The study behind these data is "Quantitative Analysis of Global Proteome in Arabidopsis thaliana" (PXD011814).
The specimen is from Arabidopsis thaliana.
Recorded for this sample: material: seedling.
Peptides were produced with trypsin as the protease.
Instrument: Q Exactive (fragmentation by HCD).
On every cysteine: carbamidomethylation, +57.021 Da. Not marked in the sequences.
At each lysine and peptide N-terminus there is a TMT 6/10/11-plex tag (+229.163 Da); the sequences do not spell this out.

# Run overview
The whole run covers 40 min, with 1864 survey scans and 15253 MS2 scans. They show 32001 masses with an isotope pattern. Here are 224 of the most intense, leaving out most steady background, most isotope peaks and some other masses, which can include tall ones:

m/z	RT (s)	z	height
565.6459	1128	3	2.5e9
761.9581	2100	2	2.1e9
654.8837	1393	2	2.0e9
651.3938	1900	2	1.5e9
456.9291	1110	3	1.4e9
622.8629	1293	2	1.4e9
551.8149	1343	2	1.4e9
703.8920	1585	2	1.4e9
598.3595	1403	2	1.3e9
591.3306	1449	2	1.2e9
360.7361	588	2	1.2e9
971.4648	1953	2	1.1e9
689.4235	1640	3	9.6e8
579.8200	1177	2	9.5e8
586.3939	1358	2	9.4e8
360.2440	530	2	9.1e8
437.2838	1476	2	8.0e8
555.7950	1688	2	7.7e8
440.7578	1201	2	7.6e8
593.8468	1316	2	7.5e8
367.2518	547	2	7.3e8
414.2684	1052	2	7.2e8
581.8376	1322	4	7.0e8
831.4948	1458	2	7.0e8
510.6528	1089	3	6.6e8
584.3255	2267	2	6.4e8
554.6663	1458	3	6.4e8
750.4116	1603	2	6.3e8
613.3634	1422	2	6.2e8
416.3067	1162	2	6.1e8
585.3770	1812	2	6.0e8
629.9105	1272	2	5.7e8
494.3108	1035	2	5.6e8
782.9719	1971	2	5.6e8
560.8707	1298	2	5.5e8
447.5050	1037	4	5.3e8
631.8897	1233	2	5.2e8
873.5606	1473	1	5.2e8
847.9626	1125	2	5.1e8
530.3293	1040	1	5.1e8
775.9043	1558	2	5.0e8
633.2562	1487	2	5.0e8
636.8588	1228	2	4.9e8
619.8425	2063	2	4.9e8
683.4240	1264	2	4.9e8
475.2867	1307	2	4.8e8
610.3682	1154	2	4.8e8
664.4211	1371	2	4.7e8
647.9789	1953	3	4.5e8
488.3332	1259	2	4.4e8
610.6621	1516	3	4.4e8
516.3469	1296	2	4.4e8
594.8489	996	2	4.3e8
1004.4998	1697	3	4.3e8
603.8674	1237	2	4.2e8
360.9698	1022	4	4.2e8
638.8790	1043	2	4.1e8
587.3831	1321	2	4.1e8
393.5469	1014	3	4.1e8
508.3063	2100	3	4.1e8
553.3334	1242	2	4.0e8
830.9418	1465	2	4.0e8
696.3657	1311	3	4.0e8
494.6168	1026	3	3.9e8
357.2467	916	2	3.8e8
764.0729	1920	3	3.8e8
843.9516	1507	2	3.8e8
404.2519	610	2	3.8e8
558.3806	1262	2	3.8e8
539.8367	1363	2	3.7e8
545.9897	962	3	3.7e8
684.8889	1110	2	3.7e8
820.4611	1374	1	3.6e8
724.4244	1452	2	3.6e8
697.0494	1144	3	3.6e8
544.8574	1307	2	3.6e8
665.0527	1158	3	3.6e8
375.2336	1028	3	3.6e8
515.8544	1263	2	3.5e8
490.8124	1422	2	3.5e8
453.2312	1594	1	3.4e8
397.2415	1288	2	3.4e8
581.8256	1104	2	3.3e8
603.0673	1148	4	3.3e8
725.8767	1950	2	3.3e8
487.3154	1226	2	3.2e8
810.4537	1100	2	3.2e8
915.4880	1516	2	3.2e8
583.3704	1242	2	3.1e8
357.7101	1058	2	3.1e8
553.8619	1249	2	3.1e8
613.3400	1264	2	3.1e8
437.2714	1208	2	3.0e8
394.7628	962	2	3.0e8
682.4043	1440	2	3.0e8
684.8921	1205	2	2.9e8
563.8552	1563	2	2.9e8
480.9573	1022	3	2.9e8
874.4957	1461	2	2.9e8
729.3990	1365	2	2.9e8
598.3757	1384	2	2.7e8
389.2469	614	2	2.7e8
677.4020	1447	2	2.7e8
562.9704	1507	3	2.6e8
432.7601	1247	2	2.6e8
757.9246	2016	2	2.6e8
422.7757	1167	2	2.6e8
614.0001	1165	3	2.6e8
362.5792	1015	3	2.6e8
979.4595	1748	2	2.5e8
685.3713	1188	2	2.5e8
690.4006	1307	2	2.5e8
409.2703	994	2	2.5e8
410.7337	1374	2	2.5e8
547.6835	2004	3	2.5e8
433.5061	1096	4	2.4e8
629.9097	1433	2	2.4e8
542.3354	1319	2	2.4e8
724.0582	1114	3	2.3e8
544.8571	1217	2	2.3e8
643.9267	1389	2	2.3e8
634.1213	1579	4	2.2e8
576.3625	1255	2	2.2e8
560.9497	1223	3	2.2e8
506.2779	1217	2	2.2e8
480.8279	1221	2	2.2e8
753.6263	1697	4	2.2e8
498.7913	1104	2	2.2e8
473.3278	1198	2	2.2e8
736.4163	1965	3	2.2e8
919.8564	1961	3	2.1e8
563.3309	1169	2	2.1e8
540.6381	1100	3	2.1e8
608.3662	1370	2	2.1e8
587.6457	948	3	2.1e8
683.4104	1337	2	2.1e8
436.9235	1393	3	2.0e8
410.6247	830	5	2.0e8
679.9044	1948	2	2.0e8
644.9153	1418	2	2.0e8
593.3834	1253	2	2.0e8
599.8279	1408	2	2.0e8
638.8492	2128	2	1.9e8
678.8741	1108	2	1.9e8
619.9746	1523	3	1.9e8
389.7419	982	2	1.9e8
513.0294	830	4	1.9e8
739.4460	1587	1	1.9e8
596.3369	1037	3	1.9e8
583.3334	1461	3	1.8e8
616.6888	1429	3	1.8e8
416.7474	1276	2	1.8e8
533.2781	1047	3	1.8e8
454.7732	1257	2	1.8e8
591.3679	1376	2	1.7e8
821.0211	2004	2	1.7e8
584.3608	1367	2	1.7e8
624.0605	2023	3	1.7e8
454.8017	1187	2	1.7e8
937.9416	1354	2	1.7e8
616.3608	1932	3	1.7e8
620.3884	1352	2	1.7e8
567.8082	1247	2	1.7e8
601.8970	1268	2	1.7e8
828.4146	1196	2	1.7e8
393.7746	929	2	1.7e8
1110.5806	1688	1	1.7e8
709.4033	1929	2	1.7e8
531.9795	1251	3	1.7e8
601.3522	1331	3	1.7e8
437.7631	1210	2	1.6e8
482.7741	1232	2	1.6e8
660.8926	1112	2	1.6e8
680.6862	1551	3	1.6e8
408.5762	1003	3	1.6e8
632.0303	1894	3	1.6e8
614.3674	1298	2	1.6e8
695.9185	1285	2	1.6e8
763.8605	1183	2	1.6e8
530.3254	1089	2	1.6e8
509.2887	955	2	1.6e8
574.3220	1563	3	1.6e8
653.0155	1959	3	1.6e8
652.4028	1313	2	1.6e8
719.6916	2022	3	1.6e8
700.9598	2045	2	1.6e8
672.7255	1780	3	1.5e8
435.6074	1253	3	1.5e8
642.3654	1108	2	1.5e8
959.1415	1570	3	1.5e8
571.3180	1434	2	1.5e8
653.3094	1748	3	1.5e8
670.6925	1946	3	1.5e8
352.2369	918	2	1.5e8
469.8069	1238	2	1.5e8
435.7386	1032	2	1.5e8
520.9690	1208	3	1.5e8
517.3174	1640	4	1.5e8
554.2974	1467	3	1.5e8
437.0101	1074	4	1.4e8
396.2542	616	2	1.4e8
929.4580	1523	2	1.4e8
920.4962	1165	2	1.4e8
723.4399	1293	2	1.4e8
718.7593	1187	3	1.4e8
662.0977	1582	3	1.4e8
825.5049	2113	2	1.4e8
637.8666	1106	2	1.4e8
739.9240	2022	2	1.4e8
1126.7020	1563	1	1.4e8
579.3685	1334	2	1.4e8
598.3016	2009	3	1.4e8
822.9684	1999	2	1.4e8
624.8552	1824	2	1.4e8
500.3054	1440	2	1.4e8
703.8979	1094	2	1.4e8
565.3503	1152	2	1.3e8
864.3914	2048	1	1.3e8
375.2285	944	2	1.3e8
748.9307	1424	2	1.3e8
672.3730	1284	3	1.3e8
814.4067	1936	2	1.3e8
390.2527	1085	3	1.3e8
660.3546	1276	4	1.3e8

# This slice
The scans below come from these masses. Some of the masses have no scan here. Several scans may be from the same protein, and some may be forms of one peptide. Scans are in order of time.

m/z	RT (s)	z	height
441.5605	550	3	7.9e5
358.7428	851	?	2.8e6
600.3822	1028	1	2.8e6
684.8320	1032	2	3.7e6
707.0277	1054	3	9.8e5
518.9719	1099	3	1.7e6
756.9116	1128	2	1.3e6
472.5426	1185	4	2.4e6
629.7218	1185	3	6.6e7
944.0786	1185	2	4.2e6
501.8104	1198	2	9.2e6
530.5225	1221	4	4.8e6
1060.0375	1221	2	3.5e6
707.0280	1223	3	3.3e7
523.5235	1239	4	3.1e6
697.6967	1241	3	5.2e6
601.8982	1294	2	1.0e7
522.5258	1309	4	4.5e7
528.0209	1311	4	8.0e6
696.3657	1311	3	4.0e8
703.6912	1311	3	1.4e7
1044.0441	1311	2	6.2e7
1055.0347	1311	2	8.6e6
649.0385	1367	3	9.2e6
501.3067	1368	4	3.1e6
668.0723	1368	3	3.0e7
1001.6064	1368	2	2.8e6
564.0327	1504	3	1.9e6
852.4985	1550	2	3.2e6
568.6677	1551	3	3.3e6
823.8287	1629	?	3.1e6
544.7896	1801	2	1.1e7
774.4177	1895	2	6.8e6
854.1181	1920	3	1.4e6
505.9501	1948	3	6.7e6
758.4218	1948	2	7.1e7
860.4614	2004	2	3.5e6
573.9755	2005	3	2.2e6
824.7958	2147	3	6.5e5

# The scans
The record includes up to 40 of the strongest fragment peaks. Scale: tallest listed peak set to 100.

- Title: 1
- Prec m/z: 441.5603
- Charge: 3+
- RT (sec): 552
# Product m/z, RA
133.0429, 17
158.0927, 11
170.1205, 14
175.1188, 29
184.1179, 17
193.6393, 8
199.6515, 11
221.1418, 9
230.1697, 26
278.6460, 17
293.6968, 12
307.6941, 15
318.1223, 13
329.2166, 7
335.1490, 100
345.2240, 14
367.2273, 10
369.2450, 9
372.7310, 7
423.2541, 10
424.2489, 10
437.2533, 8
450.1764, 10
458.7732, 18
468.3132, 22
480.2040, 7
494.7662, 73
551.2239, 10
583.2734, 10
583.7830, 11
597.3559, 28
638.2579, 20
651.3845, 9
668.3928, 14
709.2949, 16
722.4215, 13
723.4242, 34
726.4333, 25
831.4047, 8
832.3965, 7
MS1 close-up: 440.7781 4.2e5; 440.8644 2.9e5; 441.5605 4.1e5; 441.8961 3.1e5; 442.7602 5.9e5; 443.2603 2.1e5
Explained peaks:
m/z 133.04: immonium C(cam)
m/z 158.09: y1-NH3
m/z 175.12: y1
m/z 193.64: b1 2+
m/z 230.17: cleaved tag
m/z 307.69: b3 2+
m/z 318.12: y2-NH3
m/z 335.15: y2
m/z 437.25: b6 2+
m/z 450.18: y3
m/z 468.31: b2-NH3
m/z 494.77: b7 2+
m/z 551.22: y4
m/z 597.36: b3-NH3
m/z 638.26: y5
m/z 668.39: b4-NH3
m/z 709.29: y6
Candidates:
1. RVEASTDCR, probability 99%

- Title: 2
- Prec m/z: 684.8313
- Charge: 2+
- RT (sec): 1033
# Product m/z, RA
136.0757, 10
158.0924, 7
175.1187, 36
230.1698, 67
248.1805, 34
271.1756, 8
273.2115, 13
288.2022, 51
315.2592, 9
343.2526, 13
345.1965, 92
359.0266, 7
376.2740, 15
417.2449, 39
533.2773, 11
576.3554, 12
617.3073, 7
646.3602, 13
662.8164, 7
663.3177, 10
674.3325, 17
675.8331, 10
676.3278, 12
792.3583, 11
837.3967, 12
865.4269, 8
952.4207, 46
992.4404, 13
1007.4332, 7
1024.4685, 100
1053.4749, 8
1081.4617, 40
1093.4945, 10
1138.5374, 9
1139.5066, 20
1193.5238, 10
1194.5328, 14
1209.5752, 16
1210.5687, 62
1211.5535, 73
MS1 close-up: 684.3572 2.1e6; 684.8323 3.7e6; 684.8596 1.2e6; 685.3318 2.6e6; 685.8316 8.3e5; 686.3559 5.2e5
Explained peaks:
m/z 136.08: immonium Y
m/z 158.09: y1-NH3
m/z 175.12: y1
m/z 230.17: cleaved tag
m/z 271.18: y2-NH3
m/z 288.20: y2
m/z 345.20: b1
m/z 417.24: y3
m/z 617.31: b4
m/z 674.33: b5
m/z 675.83: precursor-H2O 2+
m/z 837.40: b6
m/z 952.42: b7
m/z 1007.43: y9-NH3
m/z 1024.47: y9
m/z 1081.46: b8
Candidates:
1. N(+0.98)GNTGYDEIR, probability 99%

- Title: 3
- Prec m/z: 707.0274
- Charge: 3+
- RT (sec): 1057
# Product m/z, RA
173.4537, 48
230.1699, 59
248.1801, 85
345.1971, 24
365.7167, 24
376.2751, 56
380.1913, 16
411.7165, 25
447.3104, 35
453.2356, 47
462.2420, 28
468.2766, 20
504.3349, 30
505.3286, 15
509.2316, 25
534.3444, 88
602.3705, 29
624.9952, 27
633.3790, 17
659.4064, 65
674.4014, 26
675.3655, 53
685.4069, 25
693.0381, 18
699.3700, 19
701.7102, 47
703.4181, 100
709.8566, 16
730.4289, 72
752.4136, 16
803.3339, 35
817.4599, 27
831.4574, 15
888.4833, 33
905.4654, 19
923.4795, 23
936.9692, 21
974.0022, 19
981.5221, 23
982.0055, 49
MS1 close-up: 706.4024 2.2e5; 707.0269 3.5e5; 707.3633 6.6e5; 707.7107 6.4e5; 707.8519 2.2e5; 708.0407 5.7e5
Explained peaks:
m/z 230.17: cleaved tag
m/z 376.28: y1
m/z 411.72: b6 2+
m/z 447.31: y2
m/z 453.24: b7-H2O 2+
m/z 462.24: b7 2+
m/z 468.28: b2
m/z 534.34: y3
m/z 752.41: y4
m/z 905.47: b7-H2O
m/z 923.48: b7
Candidates:
1. HTPEGATLESDW(+31.99)SAK, probability 90%

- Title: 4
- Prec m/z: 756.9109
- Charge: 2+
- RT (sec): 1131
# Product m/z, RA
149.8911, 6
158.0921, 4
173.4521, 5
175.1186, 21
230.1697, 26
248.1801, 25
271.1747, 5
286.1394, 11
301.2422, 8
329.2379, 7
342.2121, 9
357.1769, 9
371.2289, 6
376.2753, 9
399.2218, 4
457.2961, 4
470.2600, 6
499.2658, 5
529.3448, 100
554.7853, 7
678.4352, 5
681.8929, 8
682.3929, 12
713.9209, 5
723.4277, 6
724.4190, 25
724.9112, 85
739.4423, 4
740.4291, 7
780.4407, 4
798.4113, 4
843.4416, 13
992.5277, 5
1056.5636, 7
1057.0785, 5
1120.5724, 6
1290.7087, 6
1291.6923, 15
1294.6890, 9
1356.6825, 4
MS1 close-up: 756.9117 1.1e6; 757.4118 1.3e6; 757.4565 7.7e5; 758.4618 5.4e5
Explained peaks:
m/z 230.17: cleaved tag
m/z 301.24: a1
m/z 329.24: b1
m/z 376.28: y1
m/z 457.30: b2
m/z 724.91: precursor-CH4SO 2+
m/z 780.44: y4
m/z 992.53: y6-CH4SO
Candidates:
1. VQM(+15.99)EEQFK, probability 90%

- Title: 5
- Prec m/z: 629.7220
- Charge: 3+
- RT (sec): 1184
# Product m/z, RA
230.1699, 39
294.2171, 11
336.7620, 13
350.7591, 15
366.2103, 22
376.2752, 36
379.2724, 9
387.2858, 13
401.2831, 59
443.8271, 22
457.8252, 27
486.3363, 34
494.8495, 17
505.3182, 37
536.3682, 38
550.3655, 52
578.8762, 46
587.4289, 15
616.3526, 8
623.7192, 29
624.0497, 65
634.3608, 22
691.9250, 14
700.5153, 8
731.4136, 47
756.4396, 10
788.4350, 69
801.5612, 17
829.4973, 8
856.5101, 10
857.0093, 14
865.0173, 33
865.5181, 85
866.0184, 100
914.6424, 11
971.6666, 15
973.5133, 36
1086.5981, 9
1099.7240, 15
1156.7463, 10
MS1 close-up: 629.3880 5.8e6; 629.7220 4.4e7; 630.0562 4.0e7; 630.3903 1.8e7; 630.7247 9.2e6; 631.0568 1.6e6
Explained peaks:
m/z 230.17: cleaved tag
m/z 294.22: b1 2+
m/z 350.76: b2 2+
m/z 366.21: y4 2+
m/z 376.28: y1
m/z 401.28: b3 2+
m/z 457.83: b4 2+
m/z 486.34: b5 2+
m/z 505.32: y2
m/z 550.37: b6 2+
m/z 578.88: b7 2+
m/z 587.43: b1
m/z 616.35: y3-H2O
m/z 623.72: precursor-H2O 3+
m/z 624.05: precursor-NH3 3+
m/z 634.36: y3
m/z 691.93: b9 2+
m/z 700.52: b2
m/z 731.41: y4
m/z 756.44: b10 2+
m/z 788.44: y5
m/z 801.56: b3
m/z 914.64: b4
m/z 971.67: b5
m/z 973.51: y7
m/z 1086.60: y8
m/z 1099.72: b6
m/z 1156.75: b7
Candidates:
1. KITIGQGPEEK, probability 99%

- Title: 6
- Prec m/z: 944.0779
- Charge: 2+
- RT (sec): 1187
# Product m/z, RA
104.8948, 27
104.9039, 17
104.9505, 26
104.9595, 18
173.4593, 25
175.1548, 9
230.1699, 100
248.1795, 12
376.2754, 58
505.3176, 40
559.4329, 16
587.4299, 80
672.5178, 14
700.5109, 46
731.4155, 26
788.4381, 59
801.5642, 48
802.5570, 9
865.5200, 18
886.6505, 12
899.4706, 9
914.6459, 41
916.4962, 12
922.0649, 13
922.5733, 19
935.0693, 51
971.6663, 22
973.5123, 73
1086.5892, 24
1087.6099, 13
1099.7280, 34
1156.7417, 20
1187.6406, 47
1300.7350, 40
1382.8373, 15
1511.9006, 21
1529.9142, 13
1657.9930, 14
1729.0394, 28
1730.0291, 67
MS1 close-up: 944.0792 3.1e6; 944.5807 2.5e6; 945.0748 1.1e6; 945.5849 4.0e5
Same neutral mass as scan 5, in a different charge state and at about the same time. Shared peaks include that scan's b6, b7, y1, y2, y4, y5, y7 and y8.
Explained peaks:
m/z 230.17: cleaved tag
m/z 376.28: y1
m/z 505.32: y2
m/z 559.43: a1
m/z 587.43: b1
m/z 672.52: a2
m/z 700.51: b2
m/z 731.42: y4
m/z 788.44: y5
m/z 801.56: b3
m/z 886.65: a4
m/z 899.47: y6-NH3
m/z 914.65: b4
m/z 916.50: y6
m/z 935.07: precursor-H2O 2+
m/z 971.67: b5
m/z 973.51: y7
m/z 1086.59: y8
m/z 1099.73: b6
m/z 1156.74: b7
m/z 1187.64: y9
m/z 1300.74: y10
m/z 1382.84: b9
m/z 1511.90: b10
Candidates:
1. KITIGQGPEEK, probability 99%

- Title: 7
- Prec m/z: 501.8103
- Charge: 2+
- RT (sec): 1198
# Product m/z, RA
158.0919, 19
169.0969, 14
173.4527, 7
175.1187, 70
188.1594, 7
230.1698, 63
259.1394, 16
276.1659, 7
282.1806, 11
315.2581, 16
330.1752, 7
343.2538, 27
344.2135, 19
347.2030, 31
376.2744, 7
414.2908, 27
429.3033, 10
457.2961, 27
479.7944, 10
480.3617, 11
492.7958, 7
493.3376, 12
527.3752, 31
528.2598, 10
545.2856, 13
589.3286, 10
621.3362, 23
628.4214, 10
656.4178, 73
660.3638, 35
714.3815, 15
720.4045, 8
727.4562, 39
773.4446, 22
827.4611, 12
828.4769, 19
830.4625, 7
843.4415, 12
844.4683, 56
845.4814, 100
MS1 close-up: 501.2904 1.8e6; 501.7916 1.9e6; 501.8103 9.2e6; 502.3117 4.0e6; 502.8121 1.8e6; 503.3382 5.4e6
Explained peaks:
m/z 158.09: y1-NH3
m/z 175.12: y1
m/z 230.17: cleaved tag
m/z 259.14: y2-NH3
m/z 276.17: y2
m/z 315.26: a1
m/z 330.18: y3-NH3
m/z 343.25: b1
m/z 347.20: y3
m/z 414.29: b2
m/z 527.38: b3
m/z 589.33: y5
m/z 628.42: a4
m/z 656.42: b4
m/z 660.36: y6
m/z 727.46: b5
Candidates:
1. LALEATR, probability 90%

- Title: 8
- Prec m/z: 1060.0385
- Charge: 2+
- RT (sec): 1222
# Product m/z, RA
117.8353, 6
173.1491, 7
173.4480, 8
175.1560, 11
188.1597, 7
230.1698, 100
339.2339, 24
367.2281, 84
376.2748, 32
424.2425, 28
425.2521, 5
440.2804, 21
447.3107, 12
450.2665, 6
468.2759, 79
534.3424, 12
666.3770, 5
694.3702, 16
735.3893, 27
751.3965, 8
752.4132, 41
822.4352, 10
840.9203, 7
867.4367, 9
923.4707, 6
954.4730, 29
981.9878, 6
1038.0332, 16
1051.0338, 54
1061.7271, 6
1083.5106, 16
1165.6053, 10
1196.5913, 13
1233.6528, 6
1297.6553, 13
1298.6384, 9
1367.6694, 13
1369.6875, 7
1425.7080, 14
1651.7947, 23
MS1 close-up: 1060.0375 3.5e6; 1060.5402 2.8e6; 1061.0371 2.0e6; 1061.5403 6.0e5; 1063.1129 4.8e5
The same neutral mass as scan 3, in a different charge state, but 3 min later. The peaks in common include that scan's b2, b7, y1, y2, y3 and y4.
Explained peaks:
m/z 230.17: cleaved tag
m/z 339.23: a1
m/z 367.23: b1
m/z 376.27: y1
m/z 440.28: a2
m/z 447.31: y2
m/z 450.27: b2-H2O
m/z 468.28: b2
m/z 534.34: y3
m/z 666.38: a4
m/z 694.37: b4
m/z 735.39: y4-NH3
m/z 751.40: b5
m/z 752.41: y4
m/z 822.44: b6
m/z 867.44: y5
m/z 923.47: b7
m/z 954.47: y6
m/z 1051.03: precursor-H2O 2+
m/z 1083.51: y7
m/z 1165.61: b9
m/z 1196.59: y8
m/z 1297.66: y9
m/z 1367.67: b11
m/z 1425.71: y11
m/z 1651.79: y13
Candidates:
1. HTPEGATLESDW(+31.99)SAK, probability 90%

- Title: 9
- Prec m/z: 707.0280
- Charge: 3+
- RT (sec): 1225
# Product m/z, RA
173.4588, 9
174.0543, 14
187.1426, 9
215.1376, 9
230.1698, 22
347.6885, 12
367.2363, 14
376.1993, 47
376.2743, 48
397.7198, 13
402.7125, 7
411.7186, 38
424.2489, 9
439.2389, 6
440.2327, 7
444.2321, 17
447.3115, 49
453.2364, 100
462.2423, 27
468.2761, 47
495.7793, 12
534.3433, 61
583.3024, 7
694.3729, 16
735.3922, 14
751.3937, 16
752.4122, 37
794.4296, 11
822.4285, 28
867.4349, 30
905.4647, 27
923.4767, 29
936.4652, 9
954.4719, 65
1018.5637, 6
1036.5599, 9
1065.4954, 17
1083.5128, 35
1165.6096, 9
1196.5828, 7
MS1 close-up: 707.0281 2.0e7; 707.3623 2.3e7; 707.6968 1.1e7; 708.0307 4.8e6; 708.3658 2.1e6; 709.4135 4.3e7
The same neutral mass as scan 8, in a different charge state and at about the same time. Recurring here: scan 8's b9, y1, y2, y3, y4, y5, y6 and y7.
Explained peaks:
m/z 187.14: int TL-CO
m/z 215.14: int TL
m/z 230.17: cleaved tag
m/z 347.69: b4 2+
m/z 376.20: b5 2+
m/z 376.27: y1
m/z 402.71: b6-H2O 2+
m/z 411.72: b6 2+
m/z 447.31: y2
m/z 453.24: b7-H2O 2+
m/z 462.24: b7 2+
m/z 468.28: b2
m/z 534.34: y3
m/z 583.30: b9 2+
m/z 694.37: b4
m/z 735.39: y4-NH3
m/z 751.39: b5
m/z 752.41: y4
m/z 794.43: a6
m/z 822.43: b6
m/z 867.43: y5
m/z 905.46: b7-H2O
m/z 923.48: b7
m/z 936.47: y6-H2O
m/z 954.47: y6
m/z 1036.56: b8
m/z 1065.50: y7-H2O
m/z 1083.51: y7
m/z 1165.61: b9
Candidates:
1. HTPEGATLESDW(+31.99)SAK, probability 90%

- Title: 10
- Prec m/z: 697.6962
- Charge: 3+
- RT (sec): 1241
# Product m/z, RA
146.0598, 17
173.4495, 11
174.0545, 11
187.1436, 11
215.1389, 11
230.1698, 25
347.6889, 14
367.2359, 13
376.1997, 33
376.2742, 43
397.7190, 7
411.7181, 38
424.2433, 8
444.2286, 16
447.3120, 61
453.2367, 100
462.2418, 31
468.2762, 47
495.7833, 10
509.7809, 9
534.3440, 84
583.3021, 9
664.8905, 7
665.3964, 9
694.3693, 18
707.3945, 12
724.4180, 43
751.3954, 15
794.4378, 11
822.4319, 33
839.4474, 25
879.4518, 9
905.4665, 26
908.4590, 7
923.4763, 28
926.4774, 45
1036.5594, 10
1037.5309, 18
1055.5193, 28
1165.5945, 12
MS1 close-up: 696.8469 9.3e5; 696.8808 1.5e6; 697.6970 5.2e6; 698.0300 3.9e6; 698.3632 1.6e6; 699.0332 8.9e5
Compared with scan 3, the neutral mass is about 27.99 Da lighter. The peaks in common include scan 3's b2, b6 2+, b7, b7 2+, y1, y2 and y3. Moved by the same mass: that scan's y4 to 724.42.
Explained peaks:
m/z 187.14: int TL-CO
m/z 215.14: int TL
m/z 230.17: cleaved tag
m/z 347.69: b4 2+
m/z 376.20: b5 2+
m/z 376.27: y1
m/z 411.72: b6 2+
m/z 447.31: y2
m/z 453.24: b7-H2O 2+
m/z 462.24: b7 2+
m/z 468.28: b2
m/z 509.78: b8-H2O 2+
m/z 534.34: y3
m/z 583.30: b9 2+
m/z 694.37: b4
m/z 707.39: y4-NH3
m/z 724.42: y4
m/z 751.40: b5
m/z 794.44: a6
m/z 822.43: b6
m/z 839.45: y5
m/z 905.47: b7-H2O
m/z 908.46: y6-H2O
m/z 923.48: b7
m/z 926.48: y6
m/z 1036.56: b8
m/z 1055.52: y7
m/z 1165.59: b9
Candidates:
1. HTPEGATLESDW(+3.99)SAK, probability 90%

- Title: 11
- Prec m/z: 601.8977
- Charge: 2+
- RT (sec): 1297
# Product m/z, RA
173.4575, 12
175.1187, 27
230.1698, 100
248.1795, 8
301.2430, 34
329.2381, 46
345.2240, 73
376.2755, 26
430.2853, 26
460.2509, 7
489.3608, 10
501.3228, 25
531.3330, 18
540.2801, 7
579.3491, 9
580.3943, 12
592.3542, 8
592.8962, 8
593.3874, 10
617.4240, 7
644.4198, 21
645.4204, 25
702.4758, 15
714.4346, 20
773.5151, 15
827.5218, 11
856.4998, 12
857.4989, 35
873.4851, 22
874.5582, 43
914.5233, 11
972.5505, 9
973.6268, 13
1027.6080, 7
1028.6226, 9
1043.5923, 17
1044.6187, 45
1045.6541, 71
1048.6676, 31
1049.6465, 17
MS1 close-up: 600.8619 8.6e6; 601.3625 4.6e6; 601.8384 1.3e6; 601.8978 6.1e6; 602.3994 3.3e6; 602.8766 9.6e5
Explained peaks:
m/z 230.17: cleaved tag
m/z 301.24: a1
m/z 329.24: b1
m/z 376.28: y1
m/z 430.29: b2
m/z 489.36: y2
m/z 501.32: b3
m/z 592.90: precursor-H2O 2+
m/z 593.39: precursor-NH3 2+
m/z 702.48: y4
m/z 714.43: b5
m/z 773.52: y5
m/z 827.52: b6
m/z 874.56: y6
Candidates:
1. VTAVNLK, probability 70%

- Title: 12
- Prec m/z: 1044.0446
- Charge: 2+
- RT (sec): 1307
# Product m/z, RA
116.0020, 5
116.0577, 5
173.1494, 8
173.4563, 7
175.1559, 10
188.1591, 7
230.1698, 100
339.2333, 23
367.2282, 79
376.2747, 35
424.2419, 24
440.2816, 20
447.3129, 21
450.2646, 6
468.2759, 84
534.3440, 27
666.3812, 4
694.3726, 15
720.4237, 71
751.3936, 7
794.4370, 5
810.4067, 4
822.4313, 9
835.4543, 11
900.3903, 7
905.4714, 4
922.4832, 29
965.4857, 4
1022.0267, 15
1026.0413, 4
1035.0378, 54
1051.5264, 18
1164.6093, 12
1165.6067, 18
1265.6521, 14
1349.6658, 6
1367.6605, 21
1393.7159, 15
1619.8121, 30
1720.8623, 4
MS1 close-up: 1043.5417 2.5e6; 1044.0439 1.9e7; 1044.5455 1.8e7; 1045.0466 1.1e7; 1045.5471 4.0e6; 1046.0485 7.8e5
Relative to scan 10, this peptide measures about 3.99 Da lighter. Recurring here: that scan's b2, b4, b5, b6, b9, y1, y2 and y3. Moved by the same mass: that scan's y4 to 720.42, y5 to 835.45, y6 to 922.48, y7 to 1051.53.
Explained peaks:
m/z 230.17: cleaved tag
m/z 339.23: a1
m/z 367.23: b1
m/z 376.27: y1
m/z 440.28: a2
m/z 447.31: y2
m/z 450.26: b2-H2O
m/z 468.28: b2
m/z 534.34: y3
m/z 666.38: a4
m/z 694.37: b4
m/z 720.42: y4
m/z 751.39: b5
m/z 794.44: a6
m/z 810.41: y13 2+
m/z 822.43: b6
m/z 835.45: y5
m/z 905.47: b7-H2O
m/z 922.48: y6
m/z 1035.04: precursor-H2O 2+
m/z 1051.53: y7
m/z 1164.61: y8
m/z 1165.61: b9
m/z 1265.65: y9
m/z 1367.66: b11
m/z 1393.72: y11
m/z 1619.81: y13
m/z 1720.86: y14
Candidates:
1. HTPEGATLESDWSAK, probability 99%

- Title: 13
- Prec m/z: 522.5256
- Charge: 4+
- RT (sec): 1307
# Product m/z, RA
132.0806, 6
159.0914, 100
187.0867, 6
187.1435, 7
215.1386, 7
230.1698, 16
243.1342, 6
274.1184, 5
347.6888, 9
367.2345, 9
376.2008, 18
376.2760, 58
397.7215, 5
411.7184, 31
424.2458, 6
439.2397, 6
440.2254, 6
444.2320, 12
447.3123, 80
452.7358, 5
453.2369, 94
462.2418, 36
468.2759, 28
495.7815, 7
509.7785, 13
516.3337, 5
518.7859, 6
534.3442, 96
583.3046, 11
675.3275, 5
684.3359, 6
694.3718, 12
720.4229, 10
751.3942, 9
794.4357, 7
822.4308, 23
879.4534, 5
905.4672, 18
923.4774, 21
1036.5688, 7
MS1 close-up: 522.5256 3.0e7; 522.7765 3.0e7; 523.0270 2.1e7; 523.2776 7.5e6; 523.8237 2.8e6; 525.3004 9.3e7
The same neutral mass as scan 12, at another charge and at about the same time. Shared peaks include scan 12's b2, b4, b5, b6, y1, y2, y3 and y4.
Explained peaks:
m/z 159.09: immonium W
m/z 187.14: int TL-CO
m/z 215.14: int TL
m/z 230.17: cleaved tag
m/z 243.13: int LE
m/z 274.12: int WS
m/z 347.69: b4 2+
m/z 376.20: b5 2+
m/z 376.28: y1
m/z 411.72: b6 2+
m/z 447.31: y2
m/z 452.74: y6-H2O 2+
m/z 453.24: b7-H2O 2+
m/z 462.24: b7 2+
m/z 468.28: b2
m/z 509.78: b8-H2O 2+
m/z 516.33: y3-H2O
m/z 518.79: b8 2+
m/z 534.34: y3
m/z 583.30: b9 2+
m/z 675.33: b11-H2O 2+
m/z 684.34: b11 2+
m/z 694.37: b4
m/z 720.42: y4
m/z 751.39: b5
m/z 794.44: a6
m/z 822.43: b6
m/z 905.47: b7-H2O
m/z 923.48: b7
m/z 1036.57: b8
Candidates:
1. HTPEGATLESDWSAK, probability 99%

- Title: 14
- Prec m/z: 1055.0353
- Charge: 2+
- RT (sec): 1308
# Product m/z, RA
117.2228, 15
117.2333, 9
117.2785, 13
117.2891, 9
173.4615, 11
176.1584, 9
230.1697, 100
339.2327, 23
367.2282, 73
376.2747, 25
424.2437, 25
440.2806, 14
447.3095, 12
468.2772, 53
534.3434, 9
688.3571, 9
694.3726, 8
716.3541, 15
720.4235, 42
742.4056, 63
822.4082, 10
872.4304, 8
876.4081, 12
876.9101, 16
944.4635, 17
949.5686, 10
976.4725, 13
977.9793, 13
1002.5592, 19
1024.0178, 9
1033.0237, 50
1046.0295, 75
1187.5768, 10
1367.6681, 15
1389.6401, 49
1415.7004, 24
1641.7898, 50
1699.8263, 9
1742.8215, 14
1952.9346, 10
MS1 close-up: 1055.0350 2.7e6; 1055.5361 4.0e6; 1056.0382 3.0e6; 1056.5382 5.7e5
Compared with scan 12, the neutral mass is about 21.98 Da heavier. Shared peaks include that scan's b1, b2, b4, y1, y2, y3 and y4. Moved by the same mass: that scan's b11 to 1389.64, y6 to 944.46, y11 to 1415.70, y13 to 1641.79, y14 to 1742.82.
Explained peaks:
m/z 230.17: cleaved tag
m/z 339.23: a1
m/z 367.23: b1
m/z 376.27: y1
m/z 440.28: a2
m/z 447.31: y2
m/z 468.28: b2
m/z 534.34: y3
m/z 694.37: b4
m/z 720.42: y4
m/z 944.46: y6
m/z 1046.03: precursor-H2O 2+
m/z 1389.64: b11
m/z 1415.70: y11
m/z 1641.79: y13
m/z 1742.82: y14
Candidates:
1. HTPEGATLESDWSAK plus a sodium ion in place of a proton (+21.982 Da), site not determined, probability 90%

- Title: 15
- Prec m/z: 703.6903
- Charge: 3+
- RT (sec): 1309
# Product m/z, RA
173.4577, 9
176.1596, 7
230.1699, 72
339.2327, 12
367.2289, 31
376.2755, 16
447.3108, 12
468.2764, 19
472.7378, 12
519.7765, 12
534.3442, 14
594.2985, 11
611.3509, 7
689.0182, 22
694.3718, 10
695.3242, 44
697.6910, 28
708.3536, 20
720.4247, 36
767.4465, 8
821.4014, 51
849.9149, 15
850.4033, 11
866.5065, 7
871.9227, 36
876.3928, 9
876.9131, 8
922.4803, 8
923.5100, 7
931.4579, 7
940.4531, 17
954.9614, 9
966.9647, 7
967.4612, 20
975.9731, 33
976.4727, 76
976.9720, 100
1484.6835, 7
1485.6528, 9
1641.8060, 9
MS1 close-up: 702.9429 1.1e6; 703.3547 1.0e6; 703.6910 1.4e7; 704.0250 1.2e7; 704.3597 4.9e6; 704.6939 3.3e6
Same neutral mass as scan 14, in a different charge state and at about the same time. A modification may sit on another residue here, which would move the fragments between the two sites. Shared peaks include that scan's b1, b2, b4, y1, y2, y3, y4 and y13.
Explained peaks:
m/z 230.17: cleaved tag
m/z 339.23: a1
m/z 367.23: b1
m/z 376.28: y1
m/z 447.31: y2
m/z 468.28: b2
m/z 534.34: y3
m/z 594.30: b9 2+
m/z 694.37: b4
m/z 695.32: b11 2+
m/z 697.69: precursor-H2O 3+
m/z 708.35: y11 2+
m/z 720.42: y4
m/z 821.40: y13 2+
m/z 871.92: y14 2+
m/z 922.48: y6
m/z 1641.81: y13
Candidates:
1. HTPEGATLESDWSAK with a sodium ion in place of a proton (+21.982 Da) (unlocalised), probability 90%

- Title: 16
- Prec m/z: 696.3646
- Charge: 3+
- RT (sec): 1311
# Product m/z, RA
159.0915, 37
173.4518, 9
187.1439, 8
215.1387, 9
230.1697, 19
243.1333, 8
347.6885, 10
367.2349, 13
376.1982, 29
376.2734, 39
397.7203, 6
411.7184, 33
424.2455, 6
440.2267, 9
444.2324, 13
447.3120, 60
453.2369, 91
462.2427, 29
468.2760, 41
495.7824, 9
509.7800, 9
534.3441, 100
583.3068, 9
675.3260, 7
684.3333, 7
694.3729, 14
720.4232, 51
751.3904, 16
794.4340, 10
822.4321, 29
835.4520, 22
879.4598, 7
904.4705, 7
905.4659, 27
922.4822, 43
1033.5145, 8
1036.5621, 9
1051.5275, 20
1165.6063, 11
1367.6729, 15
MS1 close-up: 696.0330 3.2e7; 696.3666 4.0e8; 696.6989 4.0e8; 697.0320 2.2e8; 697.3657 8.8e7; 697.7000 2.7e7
Same neutral mass as scan 13, in a different charge state and at about the same time. The peaks in common include that scan's b7 2+, b8, b9 2+, b11 2+, y1, y2, y3 and y4.
Explained peaks:
m/z 159.09: immonium W
m/z 187.14: int TL-CO
m/z 215.14: int TL
m/z 230.17: cleaved tag
m/z 243.13: int LE
m/z 347.69: b4 2+
m/z 376.20: b5 2+
m/z 376.27: y1
m/z 411.72: b6 2+
m/z 447.31: y2
m/z 453.24: b7-H2O 2+
m/z 462.24: b7 2+
m/z 468.28: b2
m/z 509.78: b8-H2O 2+
m/z 534.34: y3
m/z 583.31: b9 2+
m/z 675.33: b11-H2O 2+
m/z 684.33: b11 2+
m/z 694.37: b4
m/z 720.42: y4
m/z 751.39: b5
m/z 794.43: a6
m/z 822.43: b6
m/z 835.45: y5
m/z 904.47: y6-H2O
m/z 905.47: b7-H2O
m/z 922.48: y6
m/z 1033.51: y7-H2O
m/z 1036.56: b8
m/z 1051.53: y7
m/z 1165.61: b9
m/z 1367.67: b11
Candidates:
1. HTPEGATLESDWSAK, probability 99%

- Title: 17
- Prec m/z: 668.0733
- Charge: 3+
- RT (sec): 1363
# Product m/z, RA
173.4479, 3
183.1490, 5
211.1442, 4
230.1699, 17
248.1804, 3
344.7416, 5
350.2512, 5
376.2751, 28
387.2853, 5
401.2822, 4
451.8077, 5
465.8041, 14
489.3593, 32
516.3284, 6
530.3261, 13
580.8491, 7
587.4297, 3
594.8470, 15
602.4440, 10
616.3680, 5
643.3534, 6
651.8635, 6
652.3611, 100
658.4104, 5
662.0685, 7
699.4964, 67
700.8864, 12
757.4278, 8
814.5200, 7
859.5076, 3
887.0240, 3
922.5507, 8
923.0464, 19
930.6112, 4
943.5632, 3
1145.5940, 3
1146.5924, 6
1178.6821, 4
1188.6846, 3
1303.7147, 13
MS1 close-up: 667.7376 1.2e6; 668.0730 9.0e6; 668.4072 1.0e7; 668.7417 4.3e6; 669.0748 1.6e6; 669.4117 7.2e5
Explained peaks:
m/z 183.15: int PI-CO
m/z 211.14: int PI
m/z 230.17: cleaved tag
m/z 344.74: b2 2+
m/z 350.25: y4 2+
m/z 376.28: y1
m/z 401.28: b3 2+
m/z 465.80: b4 2+
m/z 489.36: y2
m/z 530.33: b5 2+
m/z 587.43: b1
m/z 594.85: b6 2+
m/z 602.44: y3
m/z 643.35: b7-H2O 2+
m/z 652.36: b7 2+
m/z 662.07: precursor-H2O 3+
m/z 699.50: y4
m/z 700.89: b8 2+
m/z 757.43: b9 2+
m/z 814.52: y5
m/z 943.56: y6
m/z 1188.68: b6
m/z 1303.71: b7
Candidates:
1. KTLEEEDPIIK, probability 99%

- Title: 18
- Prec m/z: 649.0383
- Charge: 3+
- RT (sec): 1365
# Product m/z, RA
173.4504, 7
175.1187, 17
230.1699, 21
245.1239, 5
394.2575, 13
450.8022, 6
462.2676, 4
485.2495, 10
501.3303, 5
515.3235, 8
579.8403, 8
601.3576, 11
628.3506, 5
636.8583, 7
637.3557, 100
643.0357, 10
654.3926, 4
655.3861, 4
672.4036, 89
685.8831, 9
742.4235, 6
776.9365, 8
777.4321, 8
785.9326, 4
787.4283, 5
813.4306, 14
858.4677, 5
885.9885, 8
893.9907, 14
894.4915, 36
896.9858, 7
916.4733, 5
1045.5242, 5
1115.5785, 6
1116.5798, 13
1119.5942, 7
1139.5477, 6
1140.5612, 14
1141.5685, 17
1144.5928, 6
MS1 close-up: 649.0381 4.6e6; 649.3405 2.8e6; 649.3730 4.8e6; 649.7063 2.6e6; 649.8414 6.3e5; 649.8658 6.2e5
Explained peaks:
m/z 175.12: y1
m/z 230.17: cleaved tag
m/z 245.12: y2-NH3
m/z 394.26: b3 2+
m/z 450.80: b4 2+
m/z 462.27: y4
m/z 515.32: b5 2+
m/z 579.84: b6 2+
m/z 628.35: b7-H2O 2+
m/z 637.36: b7 2+
m/z 643.04: precursor-H2O 3+
m/z 654.39: y6-H2O
m/z 672.40: y6
m/z 685.88: b8 2+
m/z 742.42: b9 2+
m/z 776.94: b10-H2O 2+
m/z 777.43: b10-NH3 2+
m/z 785.93: b10 2+
m/z 787.43: y7
m/z 885.99: b12 2+
m/z 916.47: y8
m/z 1045.52: y9
m/z 1141.57: y10-NH3
Candidates:
1. AKELEEDPISLSR, probability 99%

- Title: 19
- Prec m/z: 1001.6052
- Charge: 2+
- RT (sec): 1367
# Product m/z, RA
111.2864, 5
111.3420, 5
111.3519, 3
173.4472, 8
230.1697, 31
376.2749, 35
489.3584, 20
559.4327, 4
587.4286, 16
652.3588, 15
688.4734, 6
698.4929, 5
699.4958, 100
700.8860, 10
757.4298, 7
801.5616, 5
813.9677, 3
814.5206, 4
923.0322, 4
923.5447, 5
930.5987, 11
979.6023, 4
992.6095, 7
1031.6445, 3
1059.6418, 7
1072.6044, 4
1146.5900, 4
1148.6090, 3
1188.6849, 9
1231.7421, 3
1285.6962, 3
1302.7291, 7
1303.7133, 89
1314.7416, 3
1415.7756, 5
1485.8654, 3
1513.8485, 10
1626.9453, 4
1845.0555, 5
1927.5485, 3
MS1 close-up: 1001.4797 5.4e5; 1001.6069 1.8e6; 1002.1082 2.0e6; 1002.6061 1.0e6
The same neutral mass as scan 17, in a different charge state and at about the same time. Recurring here: that scan's b7, b7 2+, b8 2+, b9 2+, y1, y2, y4 and y5.
Explained peaks:
m/z 230.17: cleaved tag
m/z 376.27: y1
m/z 489.36: y2
m/z 559.43: a1
m/z 587.43: b1
m/z 652.36: b7 2+
m/z 688.47: b2
m/z 699.50: y4
m/z 700.89: b8 2+
m/z 757.43: b9 2+
m/z 801.56: b3
m/z 813.97: b10 2+
m/z 814.52: y5
m/z 930.60: b4
m/z 1031.64: a5
m/z 1059.64: b5
m/z 1072.60: y7
m/z 1188.68: b6
m/z 1285.70: b7-H2O
m/z 1303.71: b7
m/z 1314.74: y9
m/z 1415.78: y10
m/z 1513.85: b9
m/z 1626.95: b10
Candidates:
1. KTLEEEDPIIK, probability 99%

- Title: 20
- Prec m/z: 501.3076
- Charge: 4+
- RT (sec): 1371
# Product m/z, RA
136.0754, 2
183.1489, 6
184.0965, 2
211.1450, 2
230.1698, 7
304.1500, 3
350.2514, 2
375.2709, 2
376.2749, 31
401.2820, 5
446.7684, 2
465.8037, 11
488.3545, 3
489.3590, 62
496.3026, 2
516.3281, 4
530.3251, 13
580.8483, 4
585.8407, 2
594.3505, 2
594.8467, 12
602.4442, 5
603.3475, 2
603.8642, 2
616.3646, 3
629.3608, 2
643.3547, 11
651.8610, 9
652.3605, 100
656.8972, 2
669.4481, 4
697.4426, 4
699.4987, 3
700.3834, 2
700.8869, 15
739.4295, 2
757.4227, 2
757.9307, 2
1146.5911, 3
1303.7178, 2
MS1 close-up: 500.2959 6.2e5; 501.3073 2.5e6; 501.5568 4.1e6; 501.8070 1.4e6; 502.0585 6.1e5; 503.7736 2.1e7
Same neutral mass as scan 17, in a different charge state and at about the same time. Recurring here: that scan's b7 2+, b8 2+, b9 2+, y1, y2, y3, y4 and y4 2+.
Explained peaks:
m/z 183.15: int PI-CO
m/z 211.15: int PI
m/z 230.17: cleaved tag
m/z 350.25: y4 2+
m/z 376.27: y1
m/z 401.28: b3 2+
m/z 465.80: b4 2+
m/z 489.36: y2
m/z 530.33: b5 2+
m/z 585.84: b6-H2O 2+
m/z 594.85: b6 2+
m/z 602.44: y3
m/z 643.35: b7-H2O 2+
m/z 652.36: b7 2+
m/z 699.50: y4
m/z 700.89: b8 2+
m/z 757.42: b9 2+
m/z 757.93: b9 2+ 13C
m/z 1303.72: b7
Candidates:
1. KTLEEEDPIIK, probability 99%

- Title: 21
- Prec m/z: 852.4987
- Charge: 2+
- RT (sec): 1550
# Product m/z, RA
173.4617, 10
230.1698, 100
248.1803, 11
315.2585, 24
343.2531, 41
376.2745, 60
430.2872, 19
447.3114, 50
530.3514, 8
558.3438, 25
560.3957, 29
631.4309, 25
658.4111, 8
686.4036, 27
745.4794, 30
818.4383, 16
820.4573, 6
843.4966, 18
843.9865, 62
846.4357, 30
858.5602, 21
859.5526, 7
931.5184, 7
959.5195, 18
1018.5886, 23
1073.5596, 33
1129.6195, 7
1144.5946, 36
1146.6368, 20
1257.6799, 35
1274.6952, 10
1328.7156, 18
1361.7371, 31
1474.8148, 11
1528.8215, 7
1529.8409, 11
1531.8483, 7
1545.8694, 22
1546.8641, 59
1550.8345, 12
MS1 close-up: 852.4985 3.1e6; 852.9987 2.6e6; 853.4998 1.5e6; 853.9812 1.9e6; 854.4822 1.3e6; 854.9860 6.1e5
Explained peaks:
m/z 230.17: cleaved tag
m/z 315.26: a1
m/z 343.25: b1
m/z 376.27: y1
m/z 430.29: b2
m/z 447.31: y2
m/z 530.35: a3
m/z 558.34: b3
m/z 560.40: y3
m/z 631.43: y4
m/z 658.41: a4
m/z 686.40: b4
m/z 745.48: y5
m/z 818.44: a5
m/z 843.50: precursor-H2O 2+
m/z 843.99: precursor-NH3 2+
m/z 846.44: b5
m/z 858.56: y6
m/z 931.52: a6
m/z 959.52: b6
m/z 1018.59: y7
m/z 1073.56: b7
m/z 1129.62: y8-NH3
m/z 1144.59: b8
m/z 1146.64: y8
m/z 1257.68: b9
m/z 1274.70: y9
m/z 1328.72: b10
m/z 1361.74: y10
Candidates:
1. LSQQCLNALAK, probability 99%

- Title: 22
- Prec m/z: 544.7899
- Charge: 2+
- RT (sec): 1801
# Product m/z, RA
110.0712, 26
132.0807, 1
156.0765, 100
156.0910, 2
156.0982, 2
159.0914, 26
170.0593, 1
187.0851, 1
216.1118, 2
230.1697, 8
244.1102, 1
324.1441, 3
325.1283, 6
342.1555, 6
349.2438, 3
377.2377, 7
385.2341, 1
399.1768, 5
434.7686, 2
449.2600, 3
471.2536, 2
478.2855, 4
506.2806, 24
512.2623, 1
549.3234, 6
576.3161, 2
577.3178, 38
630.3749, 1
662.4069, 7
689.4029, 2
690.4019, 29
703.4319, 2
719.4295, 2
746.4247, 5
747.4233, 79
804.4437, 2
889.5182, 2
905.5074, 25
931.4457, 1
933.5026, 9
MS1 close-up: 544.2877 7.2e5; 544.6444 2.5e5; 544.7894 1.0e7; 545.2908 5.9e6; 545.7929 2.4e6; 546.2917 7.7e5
Explained peaks:
m/z 110.07: immonium H
m/z 156.08: y1
m/z 159.09: immonium W
m/z 216.11: int GW-CO
m/z 230.17: cleaved tag
m/z 244.11: int GW
m/z 324.14: y2-H2O
m/z 342.16: y2
m/z 349.24: a1
m/z 377.24: b1
m/z 399.18: y3
m/z 478.29: a2
m/z 506.28: b2
m/z 512.26: y4
m/z 549.32: a3
m/z 577.32: b3
m/z 662.41: a4
m/z 690.40: b4
m/z 719.43: a5
m/z 747.42: b5
m/z 905.51: a6
m/z 933.50: b6
Candidates:
1. FEALGWH, probability 99%

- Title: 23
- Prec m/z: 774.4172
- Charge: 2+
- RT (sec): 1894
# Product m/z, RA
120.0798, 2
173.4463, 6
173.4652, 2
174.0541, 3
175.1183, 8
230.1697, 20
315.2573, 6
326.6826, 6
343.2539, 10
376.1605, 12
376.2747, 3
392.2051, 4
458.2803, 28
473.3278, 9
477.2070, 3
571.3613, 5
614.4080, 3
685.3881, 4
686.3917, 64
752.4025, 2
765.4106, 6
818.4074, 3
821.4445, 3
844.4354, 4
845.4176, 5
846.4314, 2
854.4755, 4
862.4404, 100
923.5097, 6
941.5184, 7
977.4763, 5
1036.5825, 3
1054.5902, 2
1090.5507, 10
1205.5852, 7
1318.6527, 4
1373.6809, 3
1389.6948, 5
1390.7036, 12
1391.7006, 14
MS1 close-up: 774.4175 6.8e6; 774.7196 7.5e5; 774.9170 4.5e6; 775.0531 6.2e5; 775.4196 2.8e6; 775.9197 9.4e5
Explained peaks:
m/z 175.12: y1
m/z 230.17: cleaved tag
m/z 315.26: a1
m/z 343.25: b1
m/z 376.16: y2-NH3
m/z 458.28: b2
m/z 477.21: y3-NH3
m/z 571.36: b3
m/z 686.39: b4
m/z 765.41: precursor-H2O 2+
m/z 844.44: y7-H2O
m/z 845.42: y7-NH3
m/z 854.48: b6
m/z 862.44: y7
m/z 923.51: b7-H2O
m/z 941.52: b7
m/z 977.48: y8
m/z 1036.58: b8-H2O
m/z 1054.59: b8
m/z 1090.55: y9
m/z 1205.59: y10
Candidates:
1. LDIDPASITW(+31.99)R, probability 90%

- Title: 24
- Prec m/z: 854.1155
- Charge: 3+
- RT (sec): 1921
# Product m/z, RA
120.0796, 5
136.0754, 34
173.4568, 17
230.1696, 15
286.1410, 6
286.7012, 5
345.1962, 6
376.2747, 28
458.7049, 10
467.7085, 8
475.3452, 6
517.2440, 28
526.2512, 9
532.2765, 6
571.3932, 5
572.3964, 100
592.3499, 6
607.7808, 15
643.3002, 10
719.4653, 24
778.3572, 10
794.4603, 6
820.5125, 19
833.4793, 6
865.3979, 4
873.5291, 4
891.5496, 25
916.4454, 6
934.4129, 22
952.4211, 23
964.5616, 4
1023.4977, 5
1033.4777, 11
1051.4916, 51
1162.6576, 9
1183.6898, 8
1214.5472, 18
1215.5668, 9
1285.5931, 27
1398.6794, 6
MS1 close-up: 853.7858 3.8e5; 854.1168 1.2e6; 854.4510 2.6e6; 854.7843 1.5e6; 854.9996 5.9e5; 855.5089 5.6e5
Explained peaks:
m/z 120.08: immonium F
m/z 136.08: immonium Y
m/z 230.17: cleaved tag
m/z 286.14: int IGD
m/z 286.70: y3 2+
m/z 376.27: y1
m/z 475.35: y2
m/z 572.40: y3
m/z 719.47: y4
m/z 778.36: b5
m/z 820.51: y5
m/z 865.40: b6
m/z 873.53: y6-H2O
m/z 891.55: y6
m/z 934.41: b7-H2O
m/z 952.42: b7
m/z 1023.50: a8
m/z 1033.48: b8-H2O
m/z 1051.49: b8
m/z 1162.66: y9
m/z 1214.55: b9
m/z 1285.59: b10
m/z 1398.68: b11
Candidates:
1. MQSSDSSVYAIGDVATFPVK, probability 99%

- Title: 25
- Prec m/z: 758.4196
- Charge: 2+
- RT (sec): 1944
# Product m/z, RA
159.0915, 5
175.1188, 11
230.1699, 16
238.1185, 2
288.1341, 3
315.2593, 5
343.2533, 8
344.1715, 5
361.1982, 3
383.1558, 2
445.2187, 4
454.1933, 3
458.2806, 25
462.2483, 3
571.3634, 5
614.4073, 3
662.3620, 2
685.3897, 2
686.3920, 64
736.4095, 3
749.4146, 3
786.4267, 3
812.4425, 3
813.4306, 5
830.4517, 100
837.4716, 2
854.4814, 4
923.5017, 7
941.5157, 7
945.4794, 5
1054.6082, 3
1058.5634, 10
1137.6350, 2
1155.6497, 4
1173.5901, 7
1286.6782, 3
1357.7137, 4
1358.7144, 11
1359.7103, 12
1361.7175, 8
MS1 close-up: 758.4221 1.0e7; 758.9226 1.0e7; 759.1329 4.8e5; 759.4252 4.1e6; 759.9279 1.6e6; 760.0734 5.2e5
Relative to scan 23, this peptide measures about 32.00 Da lighter. Shared peaks include that scan's b1, b2, b3, b4, b6, b7 and y1. Shifted by that mass: that scan's y7 to 830.45, y8 to 945.48, y9 to 1058.56, y10 to 1173.59.
Explained peaks:
m/z 159.09: immonium W
m/z 175.12: y1
m/z 230.17: cleaved tag
m/z 288.13: int TW
m/z 315.26: a1
m/z 343.25: b1
m/z 344.17: y2-NH3
m/z 361.20: y2
m/z 445.22: y3-NH3
m/z 458.28: b2
m/z 462.25: y3
m/z 571.36: b3
m/z 662.36: y5
m/z 686.39: b4
m/z 749.41: precursor-H2O 2+
m/z 812.44: y7-H2O
m/z 813.43: y7-NH3
m/z 830.45: y7
m/z 854.48: b6
m/z 923.50: b7-H2O
m/z 941.52: b7
m/z 945.48: y8
m/z 1058.56: y9
m/z 1137.64: b9-H2O
m/z 1155.65: b9
m/z 1173.59: y10
Candidates:
1. LDIDPASITWR, probability 99%

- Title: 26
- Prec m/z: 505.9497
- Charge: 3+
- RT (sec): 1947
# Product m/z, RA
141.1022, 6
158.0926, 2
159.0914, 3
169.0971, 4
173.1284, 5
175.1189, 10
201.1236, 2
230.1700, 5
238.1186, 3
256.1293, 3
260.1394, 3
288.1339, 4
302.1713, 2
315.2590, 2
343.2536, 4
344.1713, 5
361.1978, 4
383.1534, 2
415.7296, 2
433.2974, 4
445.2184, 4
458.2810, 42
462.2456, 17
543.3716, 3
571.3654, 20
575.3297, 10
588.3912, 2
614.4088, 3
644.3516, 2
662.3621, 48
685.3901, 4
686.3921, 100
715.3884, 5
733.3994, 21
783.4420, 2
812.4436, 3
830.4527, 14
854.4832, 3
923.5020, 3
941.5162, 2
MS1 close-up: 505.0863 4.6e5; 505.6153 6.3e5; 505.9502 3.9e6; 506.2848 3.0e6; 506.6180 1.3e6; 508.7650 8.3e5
The same neutral mass as scan 25, at another charge and at about the same time. The peaks in common include that scan's b4, b6, b7, y1, y2, y3, y5 and y7.
Explained peaks:
m/z 141.10: int PA-CO
m/z 158.09: y1-NH3
m/z 159.09: immonium W
m/z 169.10: int PA
m/z 173.13: int SI-CO
m/z 175.12: y1
m/z 201.12: int SI
m/z 230.17: cleaved tag
m/z 238.12: int PAS-H2O
m/z 256.13: int PAS
m/z 260.14: int TW-CO
m/z 288.13: int TW
m/z 302.17: int SIT
m/z 315.26: a1
m/z 343.25: b1
m/z 344.17: y2-NH3
m/z 361.20: y2
m/z 415.73: y7 2+
m/z 445.22: y3-NH3
m/z 458.28: b2
m/z 462.25: y3
m/z 543.37: a3
m/z 571.37: b3
m/z 575.33: y4
m/z 644.35: y5-H2O
m/z 662.36: y5
m/z 686.39: b4
m/z 715.39: y6-H2O
m/z 733.40: y6
m/z 783.44: b5
m/z 812.44: y7-H2O
m/z 830.45: y7
m/z 854.48: b6
m/z 923.50: b7-H2O
m/z 941.52: b7
Candidates:
1. LDIDPASITWR, probability 99%

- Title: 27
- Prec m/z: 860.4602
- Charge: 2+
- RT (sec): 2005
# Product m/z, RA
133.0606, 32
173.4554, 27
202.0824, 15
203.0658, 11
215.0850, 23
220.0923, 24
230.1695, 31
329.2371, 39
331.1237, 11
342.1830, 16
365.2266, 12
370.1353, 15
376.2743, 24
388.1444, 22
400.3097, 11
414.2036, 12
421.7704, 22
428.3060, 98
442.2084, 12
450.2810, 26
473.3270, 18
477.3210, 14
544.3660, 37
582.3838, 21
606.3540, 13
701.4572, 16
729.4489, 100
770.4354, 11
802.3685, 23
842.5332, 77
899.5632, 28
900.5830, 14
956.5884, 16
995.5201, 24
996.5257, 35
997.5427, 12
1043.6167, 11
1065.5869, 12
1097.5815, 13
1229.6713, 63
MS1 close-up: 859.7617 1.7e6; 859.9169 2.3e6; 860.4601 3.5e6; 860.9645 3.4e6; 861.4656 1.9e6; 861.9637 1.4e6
Explained peaks:
m/z 133.06: y1
m/z 202.08: y2-H2O
m/z 203.07: y2-NH3
m/z 220.09: y2
m/z 230.17: cleaved tag
m/z 329.24: b1
m/z 331.12: int GSAD
m/z 400.31: a2
m/z 428.31: b2
m/z 582.38: b4
m/z 701.46: a5
m/z 729.45: b5
m/z 842.53: b6
m/z 899.56: b7
m/z 1043.62: b9
m/z 1229.67: b11
Candidates:
1. VVPGFLGGSADLASSN, probability 99%

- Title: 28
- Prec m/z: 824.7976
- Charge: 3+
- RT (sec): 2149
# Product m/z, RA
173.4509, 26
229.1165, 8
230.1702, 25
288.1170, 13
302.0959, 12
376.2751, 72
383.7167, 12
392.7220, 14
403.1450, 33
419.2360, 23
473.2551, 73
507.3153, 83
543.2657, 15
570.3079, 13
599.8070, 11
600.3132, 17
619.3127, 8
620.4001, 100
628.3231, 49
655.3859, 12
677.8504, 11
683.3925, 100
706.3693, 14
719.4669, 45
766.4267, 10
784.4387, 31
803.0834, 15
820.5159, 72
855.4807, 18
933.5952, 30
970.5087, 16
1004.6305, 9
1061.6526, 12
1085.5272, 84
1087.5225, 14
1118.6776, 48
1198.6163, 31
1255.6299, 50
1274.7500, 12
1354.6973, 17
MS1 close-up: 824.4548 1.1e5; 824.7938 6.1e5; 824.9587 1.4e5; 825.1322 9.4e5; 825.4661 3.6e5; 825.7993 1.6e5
Explained peaks:
m/z 229.12: int DL
m/z 230.17: cleaved tag
m/z 288.12: int TAD
m/z 302.10: int ADD
m/z 376.28: y1
m/z 403.15: int TADD
m/z 473.26: b3
m/z 507.32: y2
m/z 570.31: b4
m/z 620.40: y3
m/z 683.39: b5
m/z 719.47: y4
m/z 766.43: b6-H2O
m/z 784.44: b6
m/z 820.52: y5
m/z 855.48: b7
m/z 933.60: y6
m/z 970.51: b8
m/z 1004.63: y7
m/z 1061.65: y8
m/z 1085.53: b9
m/z 1118.68: y9
m/z 1198.62: b10
m/z 1255.63: b11
m/z 1354.70: b12
Candidates:
1. AGDPITADDLGVGGALTVLMK, probability 99%

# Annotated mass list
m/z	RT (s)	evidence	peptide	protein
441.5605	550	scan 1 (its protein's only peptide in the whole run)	RVEASTDCR	At4g26480 (or a close relative) (rests on one peptide)
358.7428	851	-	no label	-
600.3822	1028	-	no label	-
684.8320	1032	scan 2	N(+0.98)GNTGYDEIR	TKL-1
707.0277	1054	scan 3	HTPEGATLESDW(+31.99)SAK	TKL-1
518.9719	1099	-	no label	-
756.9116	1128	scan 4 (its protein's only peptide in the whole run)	VQM(+15.99)EEQFK	TIF3K1 (rests on one peptide)
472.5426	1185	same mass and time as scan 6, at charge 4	KITIGQGPEEK	THFS
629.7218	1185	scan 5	KITIGQGPEEK	THFS
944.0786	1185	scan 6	KITIGQGPEEK	THFS
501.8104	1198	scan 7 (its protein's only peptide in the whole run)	LALEATR	BXL6 (or a close relative) (rests on one peptide)
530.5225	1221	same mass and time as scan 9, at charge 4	HTPEGATLESDW(+31.99)SAK	TKL-1
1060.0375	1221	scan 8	HTPEGATLESDW(+31.99)SAK	TKL-1
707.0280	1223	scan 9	HTPEGATLESDW(+31.99)SAK	TKL-1
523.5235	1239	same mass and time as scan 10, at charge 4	HTPEGATLESDW(+3.99)SAK	TKL-1
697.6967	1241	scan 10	HTPEGATLESDW(+3.99)SAK	TKL-1
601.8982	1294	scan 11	VTAVNLK (uncertain)	MDAR4, if the peptide is right
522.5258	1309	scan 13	HTPEGATLESDWSAK	TKL-1
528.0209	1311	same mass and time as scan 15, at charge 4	HTPEGATLESDWSAK with a sodium ion in place of a proton (+21.982 Da) (unlocalised)	TKL-1
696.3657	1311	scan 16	HTPEGATLESDWSAK	TKL-1
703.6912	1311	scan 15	HTPEGATLESDWSAK + a sodium ion in place of a proton (+21.982 Da) (site open)	TKL-1
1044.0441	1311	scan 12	HTPEGATLESDWSAK	TKL-1
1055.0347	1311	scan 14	HTPEGATLESDWSAK with a sodium ion in place of a proton (+21.982 Da); the site is not settled	TKL-1
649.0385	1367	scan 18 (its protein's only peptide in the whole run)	AKELEEDPISLSR	SYCO (rests on one peptide)
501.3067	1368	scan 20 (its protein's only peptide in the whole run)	KTLEEEDPIIK	ML3 (rests on one peptide)
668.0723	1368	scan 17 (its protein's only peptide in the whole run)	KTLEEEDPIIK	ML3 (rests on one peptide)
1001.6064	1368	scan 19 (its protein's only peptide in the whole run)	KTLEEEDPIIK	ML3 (rests on one peptide)
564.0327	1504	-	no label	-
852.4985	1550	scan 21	LSQQCLNALAK	TKL-1 (or a close relative)
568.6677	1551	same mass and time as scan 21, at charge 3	LSQQCLNALAK	TKL-1 (or a close relative)
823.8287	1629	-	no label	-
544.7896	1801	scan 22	FEALGWH	TKL-1 (or a close relative)
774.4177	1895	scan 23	LDIDPASITW(+31.99)R	THFS
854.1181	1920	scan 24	MQSSDSSVYAIGDVATFPVK	MDAR4
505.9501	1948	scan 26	LDIDPASITWR	THFS
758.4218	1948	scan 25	LDIDPASITWR	THFS
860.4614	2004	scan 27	VVPGFLGGSADLASSN	TKL-1
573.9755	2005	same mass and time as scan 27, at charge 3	VVPGFLGGSADLASSN	TKL-1
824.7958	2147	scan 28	AGDPITADDLGVGGALTVLMK	THFS

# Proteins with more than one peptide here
- Scans 2, 3, 8, 9, 10, 12, 13, 14, 15, 16, 21, 22 and 27: 5 peptides of Transketolase-1, chloroplastic (TKL-1, Q8RWV0). These scans cover residues 283-289, 295-304, 376-390 and 436-462 of its 741 residues. 2 of the peptides could also come from a close relative.
- Scans 5, 6, 23, 25, 26 and 28: 3 peptides of Formate--tetrahydrofolate ligase (THFS, Q9SPK5). These scans cover residues 220-230, 242-252 and 295-315 of its 634 residues.